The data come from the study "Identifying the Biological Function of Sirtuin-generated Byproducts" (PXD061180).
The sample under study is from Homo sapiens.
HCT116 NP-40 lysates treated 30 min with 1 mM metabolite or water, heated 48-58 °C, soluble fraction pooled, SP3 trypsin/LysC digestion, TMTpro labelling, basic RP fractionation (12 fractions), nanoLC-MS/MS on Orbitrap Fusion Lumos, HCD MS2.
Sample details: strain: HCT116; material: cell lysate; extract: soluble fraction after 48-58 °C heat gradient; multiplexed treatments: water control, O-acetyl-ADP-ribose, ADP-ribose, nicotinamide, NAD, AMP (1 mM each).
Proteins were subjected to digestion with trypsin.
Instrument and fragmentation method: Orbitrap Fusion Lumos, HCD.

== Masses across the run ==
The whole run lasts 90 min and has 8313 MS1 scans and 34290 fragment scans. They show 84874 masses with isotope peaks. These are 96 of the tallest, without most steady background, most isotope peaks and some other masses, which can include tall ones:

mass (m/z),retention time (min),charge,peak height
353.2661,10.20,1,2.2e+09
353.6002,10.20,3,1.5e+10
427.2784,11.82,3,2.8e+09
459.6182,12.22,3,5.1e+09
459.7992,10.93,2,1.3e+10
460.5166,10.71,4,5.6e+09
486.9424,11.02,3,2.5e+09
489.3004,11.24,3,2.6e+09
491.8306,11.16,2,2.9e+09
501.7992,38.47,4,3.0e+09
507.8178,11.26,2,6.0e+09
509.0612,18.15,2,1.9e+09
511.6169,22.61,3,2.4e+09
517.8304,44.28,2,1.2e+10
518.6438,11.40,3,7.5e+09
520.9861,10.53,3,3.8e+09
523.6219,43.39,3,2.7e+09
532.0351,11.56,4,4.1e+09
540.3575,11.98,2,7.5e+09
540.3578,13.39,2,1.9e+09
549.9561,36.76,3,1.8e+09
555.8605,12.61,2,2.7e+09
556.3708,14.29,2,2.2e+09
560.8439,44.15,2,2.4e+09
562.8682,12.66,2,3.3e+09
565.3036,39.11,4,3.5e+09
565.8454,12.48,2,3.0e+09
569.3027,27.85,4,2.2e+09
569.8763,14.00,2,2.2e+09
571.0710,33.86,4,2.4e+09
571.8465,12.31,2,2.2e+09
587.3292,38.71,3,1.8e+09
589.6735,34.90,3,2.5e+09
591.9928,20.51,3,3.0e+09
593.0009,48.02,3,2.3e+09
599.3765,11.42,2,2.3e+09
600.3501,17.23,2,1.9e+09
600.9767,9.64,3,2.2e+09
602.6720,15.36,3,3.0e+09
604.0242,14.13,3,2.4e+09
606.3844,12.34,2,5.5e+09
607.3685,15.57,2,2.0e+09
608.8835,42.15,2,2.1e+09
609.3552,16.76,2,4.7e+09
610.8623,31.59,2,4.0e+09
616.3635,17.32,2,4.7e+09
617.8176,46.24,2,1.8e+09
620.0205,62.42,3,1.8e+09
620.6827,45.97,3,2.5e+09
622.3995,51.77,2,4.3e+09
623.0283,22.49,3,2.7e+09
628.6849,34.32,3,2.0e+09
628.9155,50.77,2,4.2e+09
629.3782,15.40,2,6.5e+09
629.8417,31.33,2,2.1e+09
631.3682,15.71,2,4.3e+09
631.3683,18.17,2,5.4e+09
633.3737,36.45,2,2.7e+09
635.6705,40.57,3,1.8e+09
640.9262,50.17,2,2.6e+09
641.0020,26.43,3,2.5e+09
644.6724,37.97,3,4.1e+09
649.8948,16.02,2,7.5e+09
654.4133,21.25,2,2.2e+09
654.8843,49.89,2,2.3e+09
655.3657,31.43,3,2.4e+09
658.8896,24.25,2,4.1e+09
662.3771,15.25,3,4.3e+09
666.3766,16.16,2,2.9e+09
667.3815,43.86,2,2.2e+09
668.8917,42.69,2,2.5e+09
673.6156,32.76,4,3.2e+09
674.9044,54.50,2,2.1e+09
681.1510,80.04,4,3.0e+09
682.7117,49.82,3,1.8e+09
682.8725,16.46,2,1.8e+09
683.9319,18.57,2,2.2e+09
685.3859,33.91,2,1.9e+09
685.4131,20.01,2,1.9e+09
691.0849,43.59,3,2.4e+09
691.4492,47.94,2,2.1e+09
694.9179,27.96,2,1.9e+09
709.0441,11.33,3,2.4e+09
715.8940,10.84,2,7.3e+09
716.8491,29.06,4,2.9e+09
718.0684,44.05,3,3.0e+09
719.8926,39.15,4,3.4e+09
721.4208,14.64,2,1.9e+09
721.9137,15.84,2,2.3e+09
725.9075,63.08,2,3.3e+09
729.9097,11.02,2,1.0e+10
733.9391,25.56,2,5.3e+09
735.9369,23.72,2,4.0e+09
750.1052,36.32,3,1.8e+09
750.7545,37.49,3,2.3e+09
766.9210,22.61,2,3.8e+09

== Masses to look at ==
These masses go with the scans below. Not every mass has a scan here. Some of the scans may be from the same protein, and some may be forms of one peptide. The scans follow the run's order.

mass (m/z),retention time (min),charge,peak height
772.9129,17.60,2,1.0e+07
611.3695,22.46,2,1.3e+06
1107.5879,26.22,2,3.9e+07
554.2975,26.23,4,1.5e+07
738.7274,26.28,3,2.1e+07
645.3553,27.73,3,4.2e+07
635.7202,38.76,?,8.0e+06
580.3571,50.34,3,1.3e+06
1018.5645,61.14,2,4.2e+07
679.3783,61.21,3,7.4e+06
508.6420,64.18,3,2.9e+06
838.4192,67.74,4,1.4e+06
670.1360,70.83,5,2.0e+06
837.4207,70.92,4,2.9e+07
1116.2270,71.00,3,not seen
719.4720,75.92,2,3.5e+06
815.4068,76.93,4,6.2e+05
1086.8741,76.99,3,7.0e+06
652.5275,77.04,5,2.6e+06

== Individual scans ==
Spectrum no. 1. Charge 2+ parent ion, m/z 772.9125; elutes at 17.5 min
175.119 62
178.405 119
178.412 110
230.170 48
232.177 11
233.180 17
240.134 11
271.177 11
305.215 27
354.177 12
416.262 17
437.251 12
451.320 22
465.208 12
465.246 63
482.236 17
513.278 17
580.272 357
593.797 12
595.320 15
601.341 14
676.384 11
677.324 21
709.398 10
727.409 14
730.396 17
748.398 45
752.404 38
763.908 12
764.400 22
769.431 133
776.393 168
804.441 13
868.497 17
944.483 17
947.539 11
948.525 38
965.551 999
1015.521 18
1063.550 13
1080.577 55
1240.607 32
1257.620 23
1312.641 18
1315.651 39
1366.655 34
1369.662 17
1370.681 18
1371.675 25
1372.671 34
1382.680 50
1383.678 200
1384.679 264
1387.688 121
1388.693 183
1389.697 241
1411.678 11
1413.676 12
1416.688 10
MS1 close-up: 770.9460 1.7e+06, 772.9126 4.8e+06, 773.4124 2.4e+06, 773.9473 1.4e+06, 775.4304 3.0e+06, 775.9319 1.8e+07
Proposed peptide: [+304.2071]-C[+57.0215]DPVPAANGAIR (prob. 0.99)
Protein: E3 ubiquitin-protein ligase TRIM33 (TRIM33, Q9UPN9)
Ion assignments:
175.119 62 y1
178.405 119 ?
178.412 110 ?
230.170 48 ?
232.177 11 ?
233.180 17 ?
240.134 11 internal PAA
271.177 11 y2-NH3
305.215 27 whole tag
354.177 12 internal PAAN
416.262 17 y4
437.251 12 a1
451.320 22 ?
465.208 12 ?
465.246 63 b1
482.236 17 internal PAANGA
513.278 17 y5-NH3
580.272 357 b2
593.797 12 ?
595.320 15 ?
601.341 14 y6
676.384 11 ?
677.324 21 b3
709.398 10 ?
727.409 14 ?
730.396 17 ?
748.398 45 a4
752.404 38 y8-NH3
763.908 12 precursor-H2O^2+
764.400 22 precursor-NH3^2+
769.431 133 y8
776.393 168 b4
804.441 13 ?
868.497 17 y9
944.483 17 b6
947.539 11 ?
948.525 38 y10-NH3
965.551 999 y10
1015.521 18 b7
1063.550 13 y11-NH3
1080.577 55 y11
1240.607 32 ?
1257.620 23 b10
1312.641 18 ?
1315.651 39 ?
1366.655 34 ?
1369.662 17 ?
1370.681 18 ?
1371.675 25 ?
1372.671 34 ?
1382.680 50 ?
1383.678 200 ?
1384.679 264 ?
1387.688 121 ?
1388.693 183 ?
1389.697 241 ?
1411.678 11 ?
1413.676 12 ?
1416.688 10 ?

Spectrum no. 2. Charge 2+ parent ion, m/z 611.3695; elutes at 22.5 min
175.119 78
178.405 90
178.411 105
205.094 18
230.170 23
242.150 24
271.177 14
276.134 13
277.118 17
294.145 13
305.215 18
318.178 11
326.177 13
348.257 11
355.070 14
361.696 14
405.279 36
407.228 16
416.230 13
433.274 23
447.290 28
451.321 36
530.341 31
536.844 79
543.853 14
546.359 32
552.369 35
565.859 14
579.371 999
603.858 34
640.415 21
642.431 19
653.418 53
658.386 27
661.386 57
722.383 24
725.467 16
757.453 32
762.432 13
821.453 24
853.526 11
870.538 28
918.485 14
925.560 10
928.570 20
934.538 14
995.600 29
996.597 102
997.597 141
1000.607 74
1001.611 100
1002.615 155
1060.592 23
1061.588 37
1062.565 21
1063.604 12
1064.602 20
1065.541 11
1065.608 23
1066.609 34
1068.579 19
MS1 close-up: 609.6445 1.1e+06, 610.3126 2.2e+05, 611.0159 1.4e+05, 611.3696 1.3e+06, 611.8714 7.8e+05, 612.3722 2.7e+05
Proposed peptide: [+304.2071]-QM[+15.9949]AAVLLR (prob. 0.90)
Protein: Importin-5 (IPO5, O00410)
Ion assignments:
175.119 78 y1
178.405 90 ?
178.411 105 ?
205.094 18 ?
230.170 23 ?
242.150 24 ?
271.177 14 y2-NH3
276.134 13 ?
277.118 17 ?
294.145 13 ?
305.215 18 whole tag
318.178 11 ?
326.177 13 ?
348.257 11 ?
355.070 14 ?
361.696 14 ?
405.279 36 a1
407.228 16 ?
416.230 13 ?
433.274 23 b1
447.290 28 ?
451.321 36 ?
530.341 31 ?
536.844 79 ?
543.853 14 ?
546.359 32 ?
552.369 35 ?
565.859 14 ?
579.371 999 precursor-CH4SO^2+
603.858 34 ?
640.415 21 ?
642.431 19 y6
653.418 53 ?
658.386 27 b4-CH4SO
661.386 57 ?
722.383 24 b4
725.467 16 y7-CH4SO
757.453 32 b5-CH4SO
762.432 13 ?
821.453 24 b5
853.526 11 ?
870.538 28 b6-CH4SO
918.485 14 ?
925.560 10 ?
928.570 20 ?
934.538 14 b6
995.600 29 ?
996.597 102 ?
997.597 141 ?
1000.607 74 ?
1001.611 100 ?
1002.615 155 ?
1060.592 23 ?
1061.588 37 ?
1062.565 21 ?
1063.604 12 ?
1064.602 20 ?
1065.541 11 ?
1065.608 23 ?
1066.609 34 ?
1068.579 19 ?

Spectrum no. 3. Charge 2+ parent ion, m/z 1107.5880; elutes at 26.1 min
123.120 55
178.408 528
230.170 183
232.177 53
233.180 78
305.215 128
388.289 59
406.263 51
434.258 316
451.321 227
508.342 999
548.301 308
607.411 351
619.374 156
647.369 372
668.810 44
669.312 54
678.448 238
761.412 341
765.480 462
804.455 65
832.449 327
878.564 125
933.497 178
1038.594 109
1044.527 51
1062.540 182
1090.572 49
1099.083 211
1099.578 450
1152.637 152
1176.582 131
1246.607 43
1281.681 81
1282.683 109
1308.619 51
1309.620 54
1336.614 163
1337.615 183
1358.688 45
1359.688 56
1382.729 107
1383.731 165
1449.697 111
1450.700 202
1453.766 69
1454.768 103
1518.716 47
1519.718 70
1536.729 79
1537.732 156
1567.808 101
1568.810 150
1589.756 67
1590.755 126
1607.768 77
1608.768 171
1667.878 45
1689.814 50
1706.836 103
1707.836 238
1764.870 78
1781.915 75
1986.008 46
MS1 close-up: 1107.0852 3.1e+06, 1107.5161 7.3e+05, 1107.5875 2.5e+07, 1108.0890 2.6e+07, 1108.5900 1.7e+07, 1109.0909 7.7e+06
Proposed peptide: [+304.2071]-ENVNATENC[+57.0215]ISAVGK[+304.2071] (prob. 0.99)
Protein: Importin-5 (IPO5, O00410)
Ion assignments:
123.120 55 ?
178.408 528 ?
230.170 183 ?
232.177 53 ?
233.180 78 ?
305.215 128 whole tag
388.289 59 ?
406.263 51 a1
434.258 316 b1
451.321 227 y1
508.342 999 y2
548.301 308 b2
607.411 351 y3
619.374 156 a3
647.369 372 b3
668.810 44 ?
669.312 54 ?
678.448 238 y4
761.412 341 b4
765.480 462 y5
804.455 65 a5
832.449 327 b5
878.564 125 y6
933.497 178 b6
1038.594 109 y7
1044.527 51 b7-H2O
1062.540 182 b7
1090.572 49 ?
1099.083 211 precursor-NH3^2+
1099.578 450 precursor-NH3^2+ M+1
1152.637 152 y8
1176.582 131 b8
1246.607 43 ?
1281.681 81 y9
1282.683 109 y9 M+1
1308.619 51 a9
1309.620 54 a9 M+1
1336.614 163 b9
1337.615 183 b9 M+1
1358.688 45 ?
1359.688 56 ?
1382.729 107 y10
1383.731 165 y10 M+1
1449.697 111 b10
1450.700 202 ?
1453.766 69 y11
1454.768 103 y11 M+1
1518.716 47 b11-H2O
1519.718 70 b11-H2O M+1
1536.729 79 b11
1537.732 156 ?
1567.808 101 y12
1568.810 150 y12 M+1
1589.756 67 b12-H2O
1590.755 126 b12-NH3
1607.768 77 b12
1608.768 171 ?
1667.878 45 ?
1689.814 50 b13-NH3
1706.836 103 b13
1707.836 238 ?
1764.870 78 ?
1781.915 75 ?
1986.008 46 ?

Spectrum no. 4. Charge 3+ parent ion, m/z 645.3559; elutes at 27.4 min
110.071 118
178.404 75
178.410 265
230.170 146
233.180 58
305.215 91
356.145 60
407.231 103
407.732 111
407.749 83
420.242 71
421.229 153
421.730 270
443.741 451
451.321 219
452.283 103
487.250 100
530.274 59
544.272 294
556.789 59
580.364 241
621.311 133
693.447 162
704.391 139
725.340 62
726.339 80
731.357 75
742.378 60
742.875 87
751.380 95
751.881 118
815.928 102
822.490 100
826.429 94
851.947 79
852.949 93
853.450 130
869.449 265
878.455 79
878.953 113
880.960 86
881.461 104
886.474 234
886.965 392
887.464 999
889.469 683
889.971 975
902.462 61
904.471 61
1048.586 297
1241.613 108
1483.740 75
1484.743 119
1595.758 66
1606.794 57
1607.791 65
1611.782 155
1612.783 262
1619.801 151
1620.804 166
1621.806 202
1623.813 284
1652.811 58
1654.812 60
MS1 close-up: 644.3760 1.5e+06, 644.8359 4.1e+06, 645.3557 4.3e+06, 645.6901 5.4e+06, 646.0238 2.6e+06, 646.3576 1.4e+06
Proposed peptide: [+304.2071]-FYRDPEEIEK[+304.2071] (prob. 0.99)
Protein: Small ribosomal subunit protein uS2 (RPSA, P08865) (or a close relative)
Ion assignments:
110.071 118 ?
178.404 75 ?
178.410 265 ?
230.170 146 ?
233.180 58 ?
305.215 91 whole tag
356.145 60 internal PEE
407.231 103 ?
407.732 111 ?
407.749 83 ?
420.242 71 ?
421.229 153 ?
421.730 270 ?
443.741 451 b4^2+
451.321 219 y1
452.283 103 b1
487.250 100 ?
530.274 59 ?
544.272 294 ?
556.789 59 b6^2+
580.364 241 y2
621.311 133 b7^2+
693.447 162 y3
704.391 139 ?
725.340 62 ?
726.339 80 ?
731.357 75 ?
742.378 60 b9^2+
742.875 87 b9^2+ M+1
751.380 95 ?
751.881 118 ?
815.928 102 ?
822.490 100 y4
826.429 94 ?
851.947 79 ?
852.949 93 ?
853.450 130 ?
869.449 265 b4-NH3
878.455 79 ?
878.953 113 ?
880.960 86 ?
881.461 104 ?
886.474 234 b4
886.965 392 ?
887.464 999 ?
889.469 683 ?
889.971 975 ?
902.462 61 ?
904.471 61 ?
1048.586 297 y6
1241.613 108 b7
1483.740 75 b9
1484.743 119 b9 M+1
1595.758 66 ?
1606.794 57 ?
1607.791 65 ?
1611.782 155 ?
1612.783 262 ?
1619.801 151 ?
1620.804 166 ?
1621.806 202 ?
1623.813 284 ?
1652.811 58 ?
1654.812 60 ?

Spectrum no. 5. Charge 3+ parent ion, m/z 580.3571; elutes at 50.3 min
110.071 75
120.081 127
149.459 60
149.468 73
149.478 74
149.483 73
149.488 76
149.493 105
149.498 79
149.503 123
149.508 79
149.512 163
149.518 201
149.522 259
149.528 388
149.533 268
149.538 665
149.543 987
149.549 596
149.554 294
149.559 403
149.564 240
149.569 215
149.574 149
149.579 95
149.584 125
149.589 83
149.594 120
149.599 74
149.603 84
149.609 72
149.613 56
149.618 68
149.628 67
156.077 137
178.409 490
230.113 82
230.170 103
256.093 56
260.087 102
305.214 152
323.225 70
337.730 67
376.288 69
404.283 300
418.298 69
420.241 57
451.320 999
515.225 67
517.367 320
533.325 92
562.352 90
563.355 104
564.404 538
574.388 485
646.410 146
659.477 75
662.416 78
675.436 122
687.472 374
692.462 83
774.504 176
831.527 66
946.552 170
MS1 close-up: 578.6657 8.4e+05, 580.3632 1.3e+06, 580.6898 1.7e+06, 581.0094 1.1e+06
Proposed peptide: [+304.2071]-VIGLSGDTQLK[+304.2071] (prob. 0.99)
Protein: Interferon-induced helicase C domain-containing protein 1 (IFIH1, Q9BYX4)
Ion assignments:
110.071 75 ?
120.081 127 ?
149.459 60 ?
149.468 73 ?
149.478 74 ?
149.483 73 ?
149.488 76 ?
149.493 105 ?
149.498 79 ?
149.503 123 ?
149.508 79 ?
149.512 163 ?
149.518 201 ?
149.522 259 ?
149.528 388 ?
149.533 268 ?
149.538 665 ?
149.543 987 ?
149.549 596 ?
149.554 294 ?
149.559 403 ?
149.564 240 ?
149.569 215 ?
149.574 149 ?
149.579 95 ?
149.584 125 ?
149.589 83 ?
149.594 120 ?
149.599 74 ?
149.603 84 ?
149.609 72 ?
149.613 56 ?
149.618 68 ?
149.628 67 ?
156.077 137 ?
178.409 490 ?
230.113 82 ?
230.170 103 ?
256.093 56 ?
260.087 102 internal SGD
305.214 152 whole tag
323.225 70 ?
337.730 67 ?
376.288 69 a1
404.283 300 b1
418.298 69 ?
420.241 57 ?
451.320 999 y1
515.225 67 ?
517.367 320 b2
533.325 92 ?
562.352 90 ?
563.355 104 ?
564.404 538 y2
574.388 485 b3
646.410 146 ?
659.477 75 a4
662.416 78 ?
675.436 122 y3-NH3
687.472 374 b4
692.462 83 y3
774.504 176 b5
831.527 66 b6
946.552 170 b7

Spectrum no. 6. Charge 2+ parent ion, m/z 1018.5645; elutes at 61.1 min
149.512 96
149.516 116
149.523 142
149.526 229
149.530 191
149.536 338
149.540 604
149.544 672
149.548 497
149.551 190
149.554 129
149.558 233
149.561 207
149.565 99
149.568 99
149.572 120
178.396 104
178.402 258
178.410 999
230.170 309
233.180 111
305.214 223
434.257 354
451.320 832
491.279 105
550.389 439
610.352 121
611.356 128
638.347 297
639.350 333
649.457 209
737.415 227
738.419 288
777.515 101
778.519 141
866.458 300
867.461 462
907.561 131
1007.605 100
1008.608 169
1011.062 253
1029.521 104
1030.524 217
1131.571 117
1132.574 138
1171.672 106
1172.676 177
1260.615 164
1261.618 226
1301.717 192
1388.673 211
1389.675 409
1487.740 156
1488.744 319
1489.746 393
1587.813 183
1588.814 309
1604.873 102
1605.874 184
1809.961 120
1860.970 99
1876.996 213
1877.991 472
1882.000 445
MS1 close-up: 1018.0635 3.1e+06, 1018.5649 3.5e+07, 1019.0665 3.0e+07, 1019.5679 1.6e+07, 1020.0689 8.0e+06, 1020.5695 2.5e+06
Proposed peptide: [+304.2071]-EGFVEYTEQVVK[+304.2071] (prob. 0.99)
Protein: Importin-5 (IPO5, O00410) (or a close relative)
Ion assignments:
149.512 96 ?
149.516 116 ?
149.523 142 ?
149.526 229 ?
149.530 191 ?
149.536 338 ?
149.540 604 ?
149.544 672 ?
149.548 497 ?
149.551 190 ?
149.554 129 ?
149.558 233 ?
149.561 207 ?
149.565 99 ?
149.568 99 ?
149.572 120 ?
178.396 104 ?
178.402 258 ?
178.410 999 ?
230.170 309 ?
233.180 111 ?
305.214 223 whole tag
434.257 354 b1
451.320 832 y1
491.279 105 b2
550.389 439 y2
610.352 121 a3
611.356 128 ?
638.347 297 b3
639.350 333 ?
649.457 209 y3
737.415 227 b4
738.419 288 ?
777.515 101 y4
778.519 141 ?
866.458 300 b5
867.461 462 ?
907.561 131 ?
1007.605 100 y6
1008.608 169 ?
1011.062 253 ?
1029.521 104 b6
1030.524 217 ?
1131.571 117 ?
1132.574 138 ?
1171.672 106 ?
1172.676 177 ?
1260.615 164 ?
1261.618 226 ?
1301.717 192 ?
1388.673 211 ?
1389.675 409 ?
1487.740 156 ?
1488.744 319 ?
1489.746 393 ?
1587.813 183 ?
1588.814 309 ?
1604.873 102 ?
1605.874 184 ?
1809.961 120 ?
1860.970 99 ?
1876.996 213 ?
1877.991 472 ?
1882.000 445 ?

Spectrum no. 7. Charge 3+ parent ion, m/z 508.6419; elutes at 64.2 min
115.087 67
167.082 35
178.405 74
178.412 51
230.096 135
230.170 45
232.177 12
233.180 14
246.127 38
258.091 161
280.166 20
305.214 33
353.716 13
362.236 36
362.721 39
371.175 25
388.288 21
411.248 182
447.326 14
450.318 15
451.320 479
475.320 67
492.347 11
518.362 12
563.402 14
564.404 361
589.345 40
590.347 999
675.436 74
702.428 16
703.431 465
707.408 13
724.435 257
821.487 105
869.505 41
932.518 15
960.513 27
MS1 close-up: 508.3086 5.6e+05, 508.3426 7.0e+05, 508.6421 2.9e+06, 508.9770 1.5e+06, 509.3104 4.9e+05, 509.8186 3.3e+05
Proposed peptide: [+304.2071]-GLDLPC[+57.0215]LK[+304.2071] (prob. 0.99)
Protein: Interferon-induced helicase C domain-containing protein 1 (IFIH1, Q9BYX4)
Ion assignments:
115.087 67 ?
167.082 35 ?
178.405 74 ?
178.412 51 ?
230.096 135 internal PC[+57.0215]-CO
230.170 45 ?
232.177 12 ?
233.180 14 ?
246.127 38 ?
258.091 161 internal PC[+57.0215]
280.166 20 ?
305.214 33 whole tag
353.716 13 ?
362.236 36 b1
362.721 39 y3^2+
371.175 25 internal LPC[+57.0215]
388.288 21 ?
411.248 182 y4^2+
447.326 14 a2
450.318 15 ?
451.320 479 y1
475.320 67 b2
492.347 11 ?
518.362 12 ?
563.402 14 ?
564.404 361 y2
589.345 40 ?
590.347 999 b3
675.436 74 a4
702.428 16 ?
703.431 465 b4
707.408 13 y3-NH3
724.435 257 y3
821.487 105 y4
869.505 41 ?
932.518 15 a6
960.513 27 b6

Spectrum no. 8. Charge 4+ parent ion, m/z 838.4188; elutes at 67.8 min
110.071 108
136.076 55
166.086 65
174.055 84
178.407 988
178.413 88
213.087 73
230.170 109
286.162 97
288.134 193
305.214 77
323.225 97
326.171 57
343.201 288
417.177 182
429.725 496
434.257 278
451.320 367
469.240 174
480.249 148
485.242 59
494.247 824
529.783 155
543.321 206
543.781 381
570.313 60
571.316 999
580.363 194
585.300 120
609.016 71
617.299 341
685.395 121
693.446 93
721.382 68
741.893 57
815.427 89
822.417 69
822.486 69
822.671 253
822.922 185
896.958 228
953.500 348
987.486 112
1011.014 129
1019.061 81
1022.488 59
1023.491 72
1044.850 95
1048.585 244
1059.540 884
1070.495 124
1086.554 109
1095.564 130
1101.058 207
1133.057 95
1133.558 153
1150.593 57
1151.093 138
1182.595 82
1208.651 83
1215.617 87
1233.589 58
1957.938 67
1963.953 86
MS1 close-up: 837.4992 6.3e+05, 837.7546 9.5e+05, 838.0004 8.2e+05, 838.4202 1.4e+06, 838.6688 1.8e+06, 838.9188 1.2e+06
Against scan 4, this peptide measures about 1416.60 Da heavier. Shared peaks include that scan's y1, y2, y3, y4 and y6.
Proposed peptide: [+304.2071]-EHPW[+3.9949]EVM[+15.9949]PDLYFYRDPEEIEK[+304.2071] (prob. 0.90)
Protein: Small ribosomal subunit protein uS2 (RPSA, P08865) (or a close relative)
Ion assignments:
110.071 108 immonium H
136.076 55 immonium Y
166.086 65 ?
174.055 84 ?
178.407 988 ?
178.413 88 ?
213.087 73 internal PD
230.170 109 ?
286.162 97 b2^2+
288.134 193 internal PW[+3.9949]
305.214 77 whole tag
323.225 97 ?
326.171 57 internal PDL
343.201 288 ?
417.177 182 internal PW[+3.9949]E
429.725 496 b4^2+
434.257 278 b1
451.320 367 y1
469.240 174 ?
480.249 148 ?
485.242 59 b5-H2O^2+
494.247 824 b5^2+
529.783 155 ?
543.321 206 a2
543.781 381 b6^2+
570.313 60 ?
571.316 999 b2
580.363 194 y2
585.300 120 ?
609.016 71 ?
617.299 341 b7^2+
685.395 121 ?
693.446 93 y3
721.382 68 ?
741.893 57 y9^2+
815.427 89 y10^2+
822.417 69 precursor-CH4SO^4+
822.486 69 y4
822.671 253 precursor-CH4SO^4+ M+1
822.922 185 precursor-CH4SO^4+ M+2
896.958 228 y11^2+
953.500 348 y12^2+
987.486 112 b5
1011.014 129 y13^2+
1019.061 81 ?
1022.488 59 ?
1023.491 72 ?
1044.850 95 ?
1048.585 244 y6
1059.540 884 y14^2+
1070.495 124 ?
1086.554 109 b6
1095.564 130 ?
1101.058 207 y15-CH4SO^2+
1133.057 95 y15^2+
1133.558 153 y15^2+ M+1
1150.593 57 y16-CH4SO^2+
1151.093 138 y16-CH4SO^2+ M+1
1182.595 82 y16^2+
1208.651 83 ?
1215.617 87 ?
1233.589 58 b7
1957.938 67 ?
1963.953 86 ?

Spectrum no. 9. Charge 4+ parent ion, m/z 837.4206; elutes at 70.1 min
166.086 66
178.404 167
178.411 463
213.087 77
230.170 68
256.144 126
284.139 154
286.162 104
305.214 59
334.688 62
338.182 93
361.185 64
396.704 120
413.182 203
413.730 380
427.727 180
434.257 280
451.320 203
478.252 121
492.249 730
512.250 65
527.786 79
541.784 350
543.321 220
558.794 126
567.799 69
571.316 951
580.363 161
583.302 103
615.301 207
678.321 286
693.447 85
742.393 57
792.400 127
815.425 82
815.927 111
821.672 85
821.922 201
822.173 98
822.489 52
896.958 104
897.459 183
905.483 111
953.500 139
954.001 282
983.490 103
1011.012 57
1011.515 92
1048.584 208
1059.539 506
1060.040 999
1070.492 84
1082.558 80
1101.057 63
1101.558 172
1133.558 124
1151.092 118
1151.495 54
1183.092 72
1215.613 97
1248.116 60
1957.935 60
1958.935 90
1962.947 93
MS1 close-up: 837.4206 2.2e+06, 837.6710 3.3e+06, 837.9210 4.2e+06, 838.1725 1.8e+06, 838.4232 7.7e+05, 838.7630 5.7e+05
Compared with scan 8, this peptide measures about 3.99 Da lighter. The peaks in common include scan 8's y3, y4, y6, y10^2+, y11^2+, y12^2+, y13^2+ and y14^2+. Moved by the same mass, divided by the ion's charge: scan 8's b4^2+ to 427.727, b5 to 983.490, b5^2+ to 492.249, b6 to 1082.558, b6^2+ to 541.784.
Proposed peptide: [+304.2071]-EHPWEVM[+15.9949]PDLYFYRDPEEIEK[+304.2071] (prob. 0.99)
Protein: Small ribosomal subunit protein uS2 (RPSA, P08865) (or a close relative)
Ion assignments:
166.086 66 ?
178.404 167 ?
178.411 463 ?
213.087 77 internal PD
230.170 68 ?
256.144 126 internal PW-CO
284.139 154 internal PW
286.162 104 b2^2+
305.214 59 whole tag
334.688 62 b3^2+
338.182 93 ?
361.185 64 ?
396.704 120 ?
413.182 203 internal PWE
413.730 380 ?
427.727 180 b4^2+
434.257 280 b1
451.320 203 y1
478.252 121 ?
492.249 730 b5^2+
512.250 65 internal PWEV
527.786 79 ?
541.784 350 b6^2+
543.321 220 a2
558.794 126 ?
567.799 69 ?
571.316 951 b2
580.363 161 y2
583.302 103 ?
615.301 207 b7^2+
678.321 286 ?
693.447 85 y3
742.393 57 ?
792.400 127 ?
815.425 82 y10^2+
815.927 111 y10^2+ M+1
821.672 85 ?
821.922 201 ?
822.173 98 ?
822.489 52 y4
896.958 104 y11^2+
897.459 183 y11^2+ M+1
905.483 111 ?
953.500 139 y12^2+
954.001 282 y12^2+ M+1
983.490 103 b5
1011.012 57 y13^2+
1011.515 92 y13^2+ M+1
1048.584 208 y6
1059.539 506 y14^2+
1060.040 999 y14^2+ M+1
1070.492 84 ?
1082.558 80 b6
1101.057 63 ?
1101.558 172 ?
1133.558 124 ?
1151.092 118 ?
1151.495 54 ?
1183.092 72 ?
1215.613 97 ?
1248.116 60 ?
1957.935 60 ?
1958.935 90 ?
1962.947 93 ?

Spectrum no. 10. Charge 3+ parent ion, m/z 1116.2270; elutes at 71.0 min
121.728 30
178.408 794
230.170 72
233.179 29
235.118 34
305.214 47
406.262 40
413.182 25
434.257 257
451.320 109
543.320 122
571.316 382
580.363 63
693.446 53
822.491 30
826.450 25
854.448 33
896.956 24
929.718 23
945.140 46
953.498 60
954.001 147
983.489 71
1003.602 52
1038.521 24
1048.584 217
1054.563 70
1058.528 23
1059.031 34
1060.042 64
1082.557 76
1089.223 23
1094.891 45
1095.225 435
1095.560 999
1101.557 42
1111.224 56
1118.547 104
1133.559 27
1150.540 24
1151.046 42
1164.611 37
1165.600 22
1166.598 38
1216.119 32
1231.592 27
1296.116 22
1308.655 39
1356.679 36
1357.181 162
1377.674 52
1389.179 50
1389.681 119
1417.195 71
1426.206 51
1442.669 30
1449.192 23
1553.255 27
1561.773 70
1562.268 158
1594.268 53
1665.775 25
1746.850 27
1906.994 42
Same neutral mass as scan 9, at another charge. The peaks in common include that scan's b6, y1, y2, y3, y4, y6, y11^2+ and y12^2+.
Proposed peptide: [+304.2071]-EHPWEVM[+15.9949]PDLYFYRDPEEIEK[+304.2071] (prob. 0.99)
Protein: Small ribosomal subunit protein uS2 (RPSA, P08865) (or a close relative)
Ion assignments:
121.728 30 ?
178.408 794 ?
230.170 72 ?
233.179 29 ?
235.118 34 ?
305.214 47 whole tag
406.262 40 a1
413.182 25 internal PWE
434.257 257 b1
451.320 109 y1
543.320 122 a2
571.316 382 b2
580.363 63 y2
693.446 53 y3
822.491 30 y4
826.450 25 a4
854.448 33 b4
896.956 24 y11^2+
929.718 23 ?
945.140 46 ?
953.498 60 y12^2+
954.001 147 ?
983.489 71 b5
1003.602 52 ?
1038.521 24 ?
1048.584 217 y6
1054.563 70 a6
1058.528 23 ?
1059.031 34 ?
1060.042 64 ?
1082.557 76 b6
1089.223 23 ?
1094.891 45 precursor-CH4SO^3+
1095.225 435 ?
1095.560 999 ?
1101.557 42 ?
1111.224 56 ?
1118.547 104 ?
1133.559 27 ?
1150.540 24 ?
1151.046 42 ?
1164.611 37 ?
1165.600 22 b7-CH4SO
1166.598 38 ?
1216.119 32 ?
1231.592 27 ?
1296.116 22 ?
1308.655 39 ?
1356.679 36 ?
1357.181 162 ?
1377.674 52 b9-CH4SO
1389.179 50 ?
1389.681 119 ?
1417.195 71 ?
1426.206 51 ?
1442.669 30 ?
1449.192 23 ?
1553.255 27 ?
1561.773 70 ?
1562.268 158 ?
1594.268 53 ?
1665.775 25 ?
1746.850 27 ?
1906.994 42 ?

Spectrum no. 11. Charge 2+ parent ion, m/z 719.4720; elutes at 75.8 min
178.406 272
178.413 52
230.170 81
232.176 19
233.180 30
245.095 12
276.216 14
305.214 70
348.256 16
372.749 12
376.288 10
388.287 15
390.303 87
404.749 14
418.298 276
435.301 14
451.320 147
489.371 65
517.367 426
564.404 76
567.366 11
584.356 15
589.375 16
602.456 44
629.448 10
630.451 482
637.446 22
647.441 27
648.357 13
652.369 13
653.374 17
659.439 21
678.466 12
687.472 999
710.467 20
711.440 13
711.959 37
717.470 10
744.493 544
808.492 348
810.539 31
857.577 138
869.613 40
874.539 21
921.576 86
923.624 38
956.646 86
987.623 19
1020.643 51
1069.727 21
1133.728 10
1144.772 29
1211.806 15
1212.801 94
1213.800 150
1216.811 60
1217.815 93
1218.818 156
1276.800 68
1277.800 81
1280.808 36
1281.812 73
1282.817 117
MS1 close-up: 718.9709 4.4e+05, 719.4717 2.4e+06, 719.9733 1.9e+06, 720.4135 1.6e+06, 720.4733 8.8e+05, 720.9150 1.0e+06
Proposed peptide: [+304.2071]-LVLPM[+15.9949]IK[+304.2071] (prob. 0.99)
Protein: Importin-5 (IPO5, O00410)
Ion assignments:
178.406 272 ?
178.413 52 ?
230.170 81 ?
232.176 19 ?
233.180 30 ?
245.095 12 ?
276.216 14 ?
305.214 70 whole tag
348.256 16 ?
372.749 12 y4-CH4SO^2+
376.288 10 ?
388.287 15 ?
390.303 87 a1
404.749 14 y4^2+
418.298 276 b1
435.301 14 ?
451.320 147 y1
489.371 65 a2
517.367 426 b2
564.404 76 y2
567.366 11 ?
584.356 15 ?
589.375 16 ?
602.456 44 a3
629.448 10 ?
630.451 482 b3
637.446 22 ?
647.441 27 y3-CH4SO
648.357 13 ?
652.369 13 ?
653.374 17 ?
659.439 21 ?
678.466 12 ?
687.472 999 precursor-CH4SO^2+
710.467 20 precursor-H2O^2+
711.440 13 y3
711.959 37 ?
717.470 10 ?
744.493 544 y4-CH4SO
808.492 348 y4
810.539 31 b5-CH4SO
857.577 138 y5-CH4SO
869.613 40 ?
874.539 21 b5
921.576 86 y5
923.624 38 b6-CH4SO
956.646 86 y6-CH4SO
987.623 19 b6
1020.643 51 y6
1069.727 21 ?
1133.728 10 ?
1144.772 29 ?
1211.806 15 ?
1212.801 94 ?
1213.800 150 ?
1216.811 60 ?
1217.815 93 ?
1218.818 156 ?
1276.800 68 ?
1277.800 81 ?
1280.808 36 ?
1281.812 73 ?
1282.817 117 ?

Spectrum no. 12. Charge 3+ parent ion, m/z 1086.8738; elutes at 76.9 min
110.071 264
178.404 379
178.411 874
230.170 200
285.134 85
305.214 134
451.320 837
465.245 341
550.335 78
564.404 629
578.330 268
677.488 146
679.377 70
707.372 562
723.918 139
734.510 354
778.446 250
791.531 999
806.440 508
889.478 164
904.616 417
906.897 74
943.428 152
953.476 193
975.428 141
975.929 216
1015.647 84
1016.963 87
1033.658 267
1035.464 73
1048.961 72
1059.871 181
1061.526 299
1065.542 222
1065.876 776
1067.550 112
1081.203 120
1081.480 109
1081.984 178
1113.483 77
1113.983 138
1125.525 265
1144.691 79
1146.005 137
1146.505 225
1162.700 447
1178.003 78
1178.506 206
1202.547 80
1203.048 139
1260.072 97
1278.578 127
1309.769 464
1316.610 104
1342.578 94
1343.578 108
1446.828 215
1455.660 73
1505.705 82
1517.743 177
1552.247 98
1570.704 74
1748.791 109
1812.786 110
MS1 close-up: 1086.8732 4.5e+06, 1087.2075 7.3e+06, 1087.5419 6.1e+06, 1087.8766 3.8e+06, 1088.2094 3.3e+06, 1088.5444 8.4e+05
Proposed peptide: [+304.2071]-C[+57.0215]IEVM[+15.9949]GDGC[+57.0215]LNNEHFEELGGILK[+304.2071] (prob. 0.99)
Protein: Importin-5 (IPO5, O00410)
Ion assignments:
110.071 264 immonium H
178.404 379 ?
178.411 874 ?
230.170 200 ?
285.134 85 internal HF
305.214 134 whole tag
451.320 837 y1
465.245 341 b1
550.335 78 a2
564.404 629 y2
578.330 268 b2
677.488 146 y3
679.377 70 a3
707.372 562 b3
723.918 139 y10^2+
734.510 354 y4
778.446 250 a4
791.531 999 y5
806.440 508 b4
889.478 164 b5-CH4SO
904.616 417 y6
906.897 74 ?
943.428 152 ?
953.476 193 b5
975.428 141 b14^2+
975.929 216 b14^2+ M+1
1015.647 84 y7-H2O
1016.963 87 ?
1033.658 267 y7
1035.464 73 ?
1048.961 72 b15^2+
1059.871 181 ?
1061.526 299 b7-CH4SO
1065.542 222 precursor-CH4SO^3+
1065.876 776 precursor-CH4SO^3+ M+1
1067.550 112 y16^2+
1081.203 120 precursor-NH3^3+
1081.480 109 ?
1081.984 178 ?
1113.483 77 b16^2+
1113.983 138 b16^2+ M+1
1125.525 265 b7
1144.691 79 y8-H2O
1146.005 137 ?
1146.505 225 ?
1162.700 447 y8
1178.003 78 b17^2+
1178.506 206 b17^2+ M+1
1202.547 80 ?
1203.048 139 ?
1260.072 97 ?
1278.578 127 b9-CH4SO
1309.769 464 y9
1316.610 104 ?
1342.578 94 b9
1343.578 108 b9 M+1
1446.828 215 y10
1455.660 73 b10
1505.705 82 b11-CH4SO
1517.743 177 ?
1552.247 98 ?
1570.704 74 ?
1748.791 109 b13-CH4SO
1812.786 110 b13

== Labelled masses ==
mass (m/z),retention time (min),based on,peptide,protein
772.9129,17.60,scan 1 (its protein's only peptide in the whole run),[+304.2071]-C[+57.0215]DPVPAANGAIR,TRIM33 (rests on one peptide)
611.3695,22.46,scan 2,[+304.2071]-QM[+15.9949]AAVLLR,IPO5
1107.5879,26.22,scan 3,[+304.2071]-ENVNATENC[+57.0215]ISAVGK[+304.2071],IPO5
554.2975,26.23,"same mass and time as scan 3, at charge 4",[+304.2071]-ENVNATENC[+57.0215]ISAVGK[+304.2071],IPO5
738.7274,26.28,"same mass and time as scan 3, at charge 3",[+304.2071]-ENVNATENC[+57.0215]ISAVGK[+304.2071],IPO5
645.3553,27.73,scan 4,[+304.2071]-FYRDPEEIEK[+304.2071],RPSA (or a close relative)
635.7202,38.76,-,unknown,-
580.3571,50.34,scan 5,[+304.2071]-VIGLSGDTQLK[+304.2071],IFIH1
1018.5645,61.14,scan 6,[+304.2071]-EGFVEYTEQVVK[+304.2071],IPO5 (or a close relative)
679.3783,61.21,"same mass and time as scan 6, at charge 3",[+304.2071]-EGFVEYTEQVVK[+304.2071],IPO5 (or a close relative)
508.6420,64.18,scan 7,[+304.2071]-GLDLPC[+57.0215]LK[+304.2071],IFIH1
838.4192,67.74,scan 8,[+304.2071]-EHPW[+3.9949]EVM[+15.9949]PDLYFYRDPEEIEK[+304.2071],RPSA (or a close relative)
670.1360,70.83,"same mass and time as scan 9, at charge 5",[+304.2071]-EHPWEVM[+15.9949]PDLYFYRDPEEIEK[+304.2071],RPSA (or a close relative)
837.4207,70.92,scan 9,[+304.2071]-EHPWEVM[+15.9949]PDLYFYRDPEEIEK[+304.2071],RPSA (or a close relative)
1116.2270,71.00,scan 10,[+304.2071]-EHPWEVM[+15.9949]PDLYFYRDPEEIEK[+304.2071],RPSA (or a close relative)
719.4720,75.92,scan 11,[+304.2071]-LVLPM[+15.9949]IK[+304.2071],IPO5
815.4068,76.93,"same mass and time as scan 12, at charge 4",[+304.2071]-C[+57.0215]IEVM[+15.9949]GDGC[+57.0215]LNNEHFEELGGILK[+304.2071],IPO5
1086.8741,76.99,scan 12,[+304.2071]-C[+57.0215]IEVM[+15.9949]GDGC[+57.0215]LNNEHFEELGGILK[+304.2071],IPO5
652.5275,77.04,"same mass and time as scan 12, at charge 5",[+304.2071]-C[+57.0215]IEVM[+15.9949]GDGC[+57.0215]LNNEHFEELGGILK[+304.2071],IPO5

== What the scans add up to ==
- Scans 2, 3, 6, 11 and 12: 5 peptides of Importin-5 (IPO5, O00410). These scans cover residues 60-67, 354-360, 694-705, 776-798 and 964-978 of its 1097 residues. 1 of the peptides could also come from a close relative.
- Scans 4, 8, 9 and 10: 2 peptides of Small ribosomal subunit protein uS2 (RPSA, P08865). These scans cover residues 192-212 of its 295 residues. Each could also come from a close relative.
- Scans 5 and 7: 2 peptides of Interferon-induced helicase C domain-containing protein 1 (IFIH1, Q9BYX4). These scans cover residues 387-397 and 976-983 of its 1025 residues.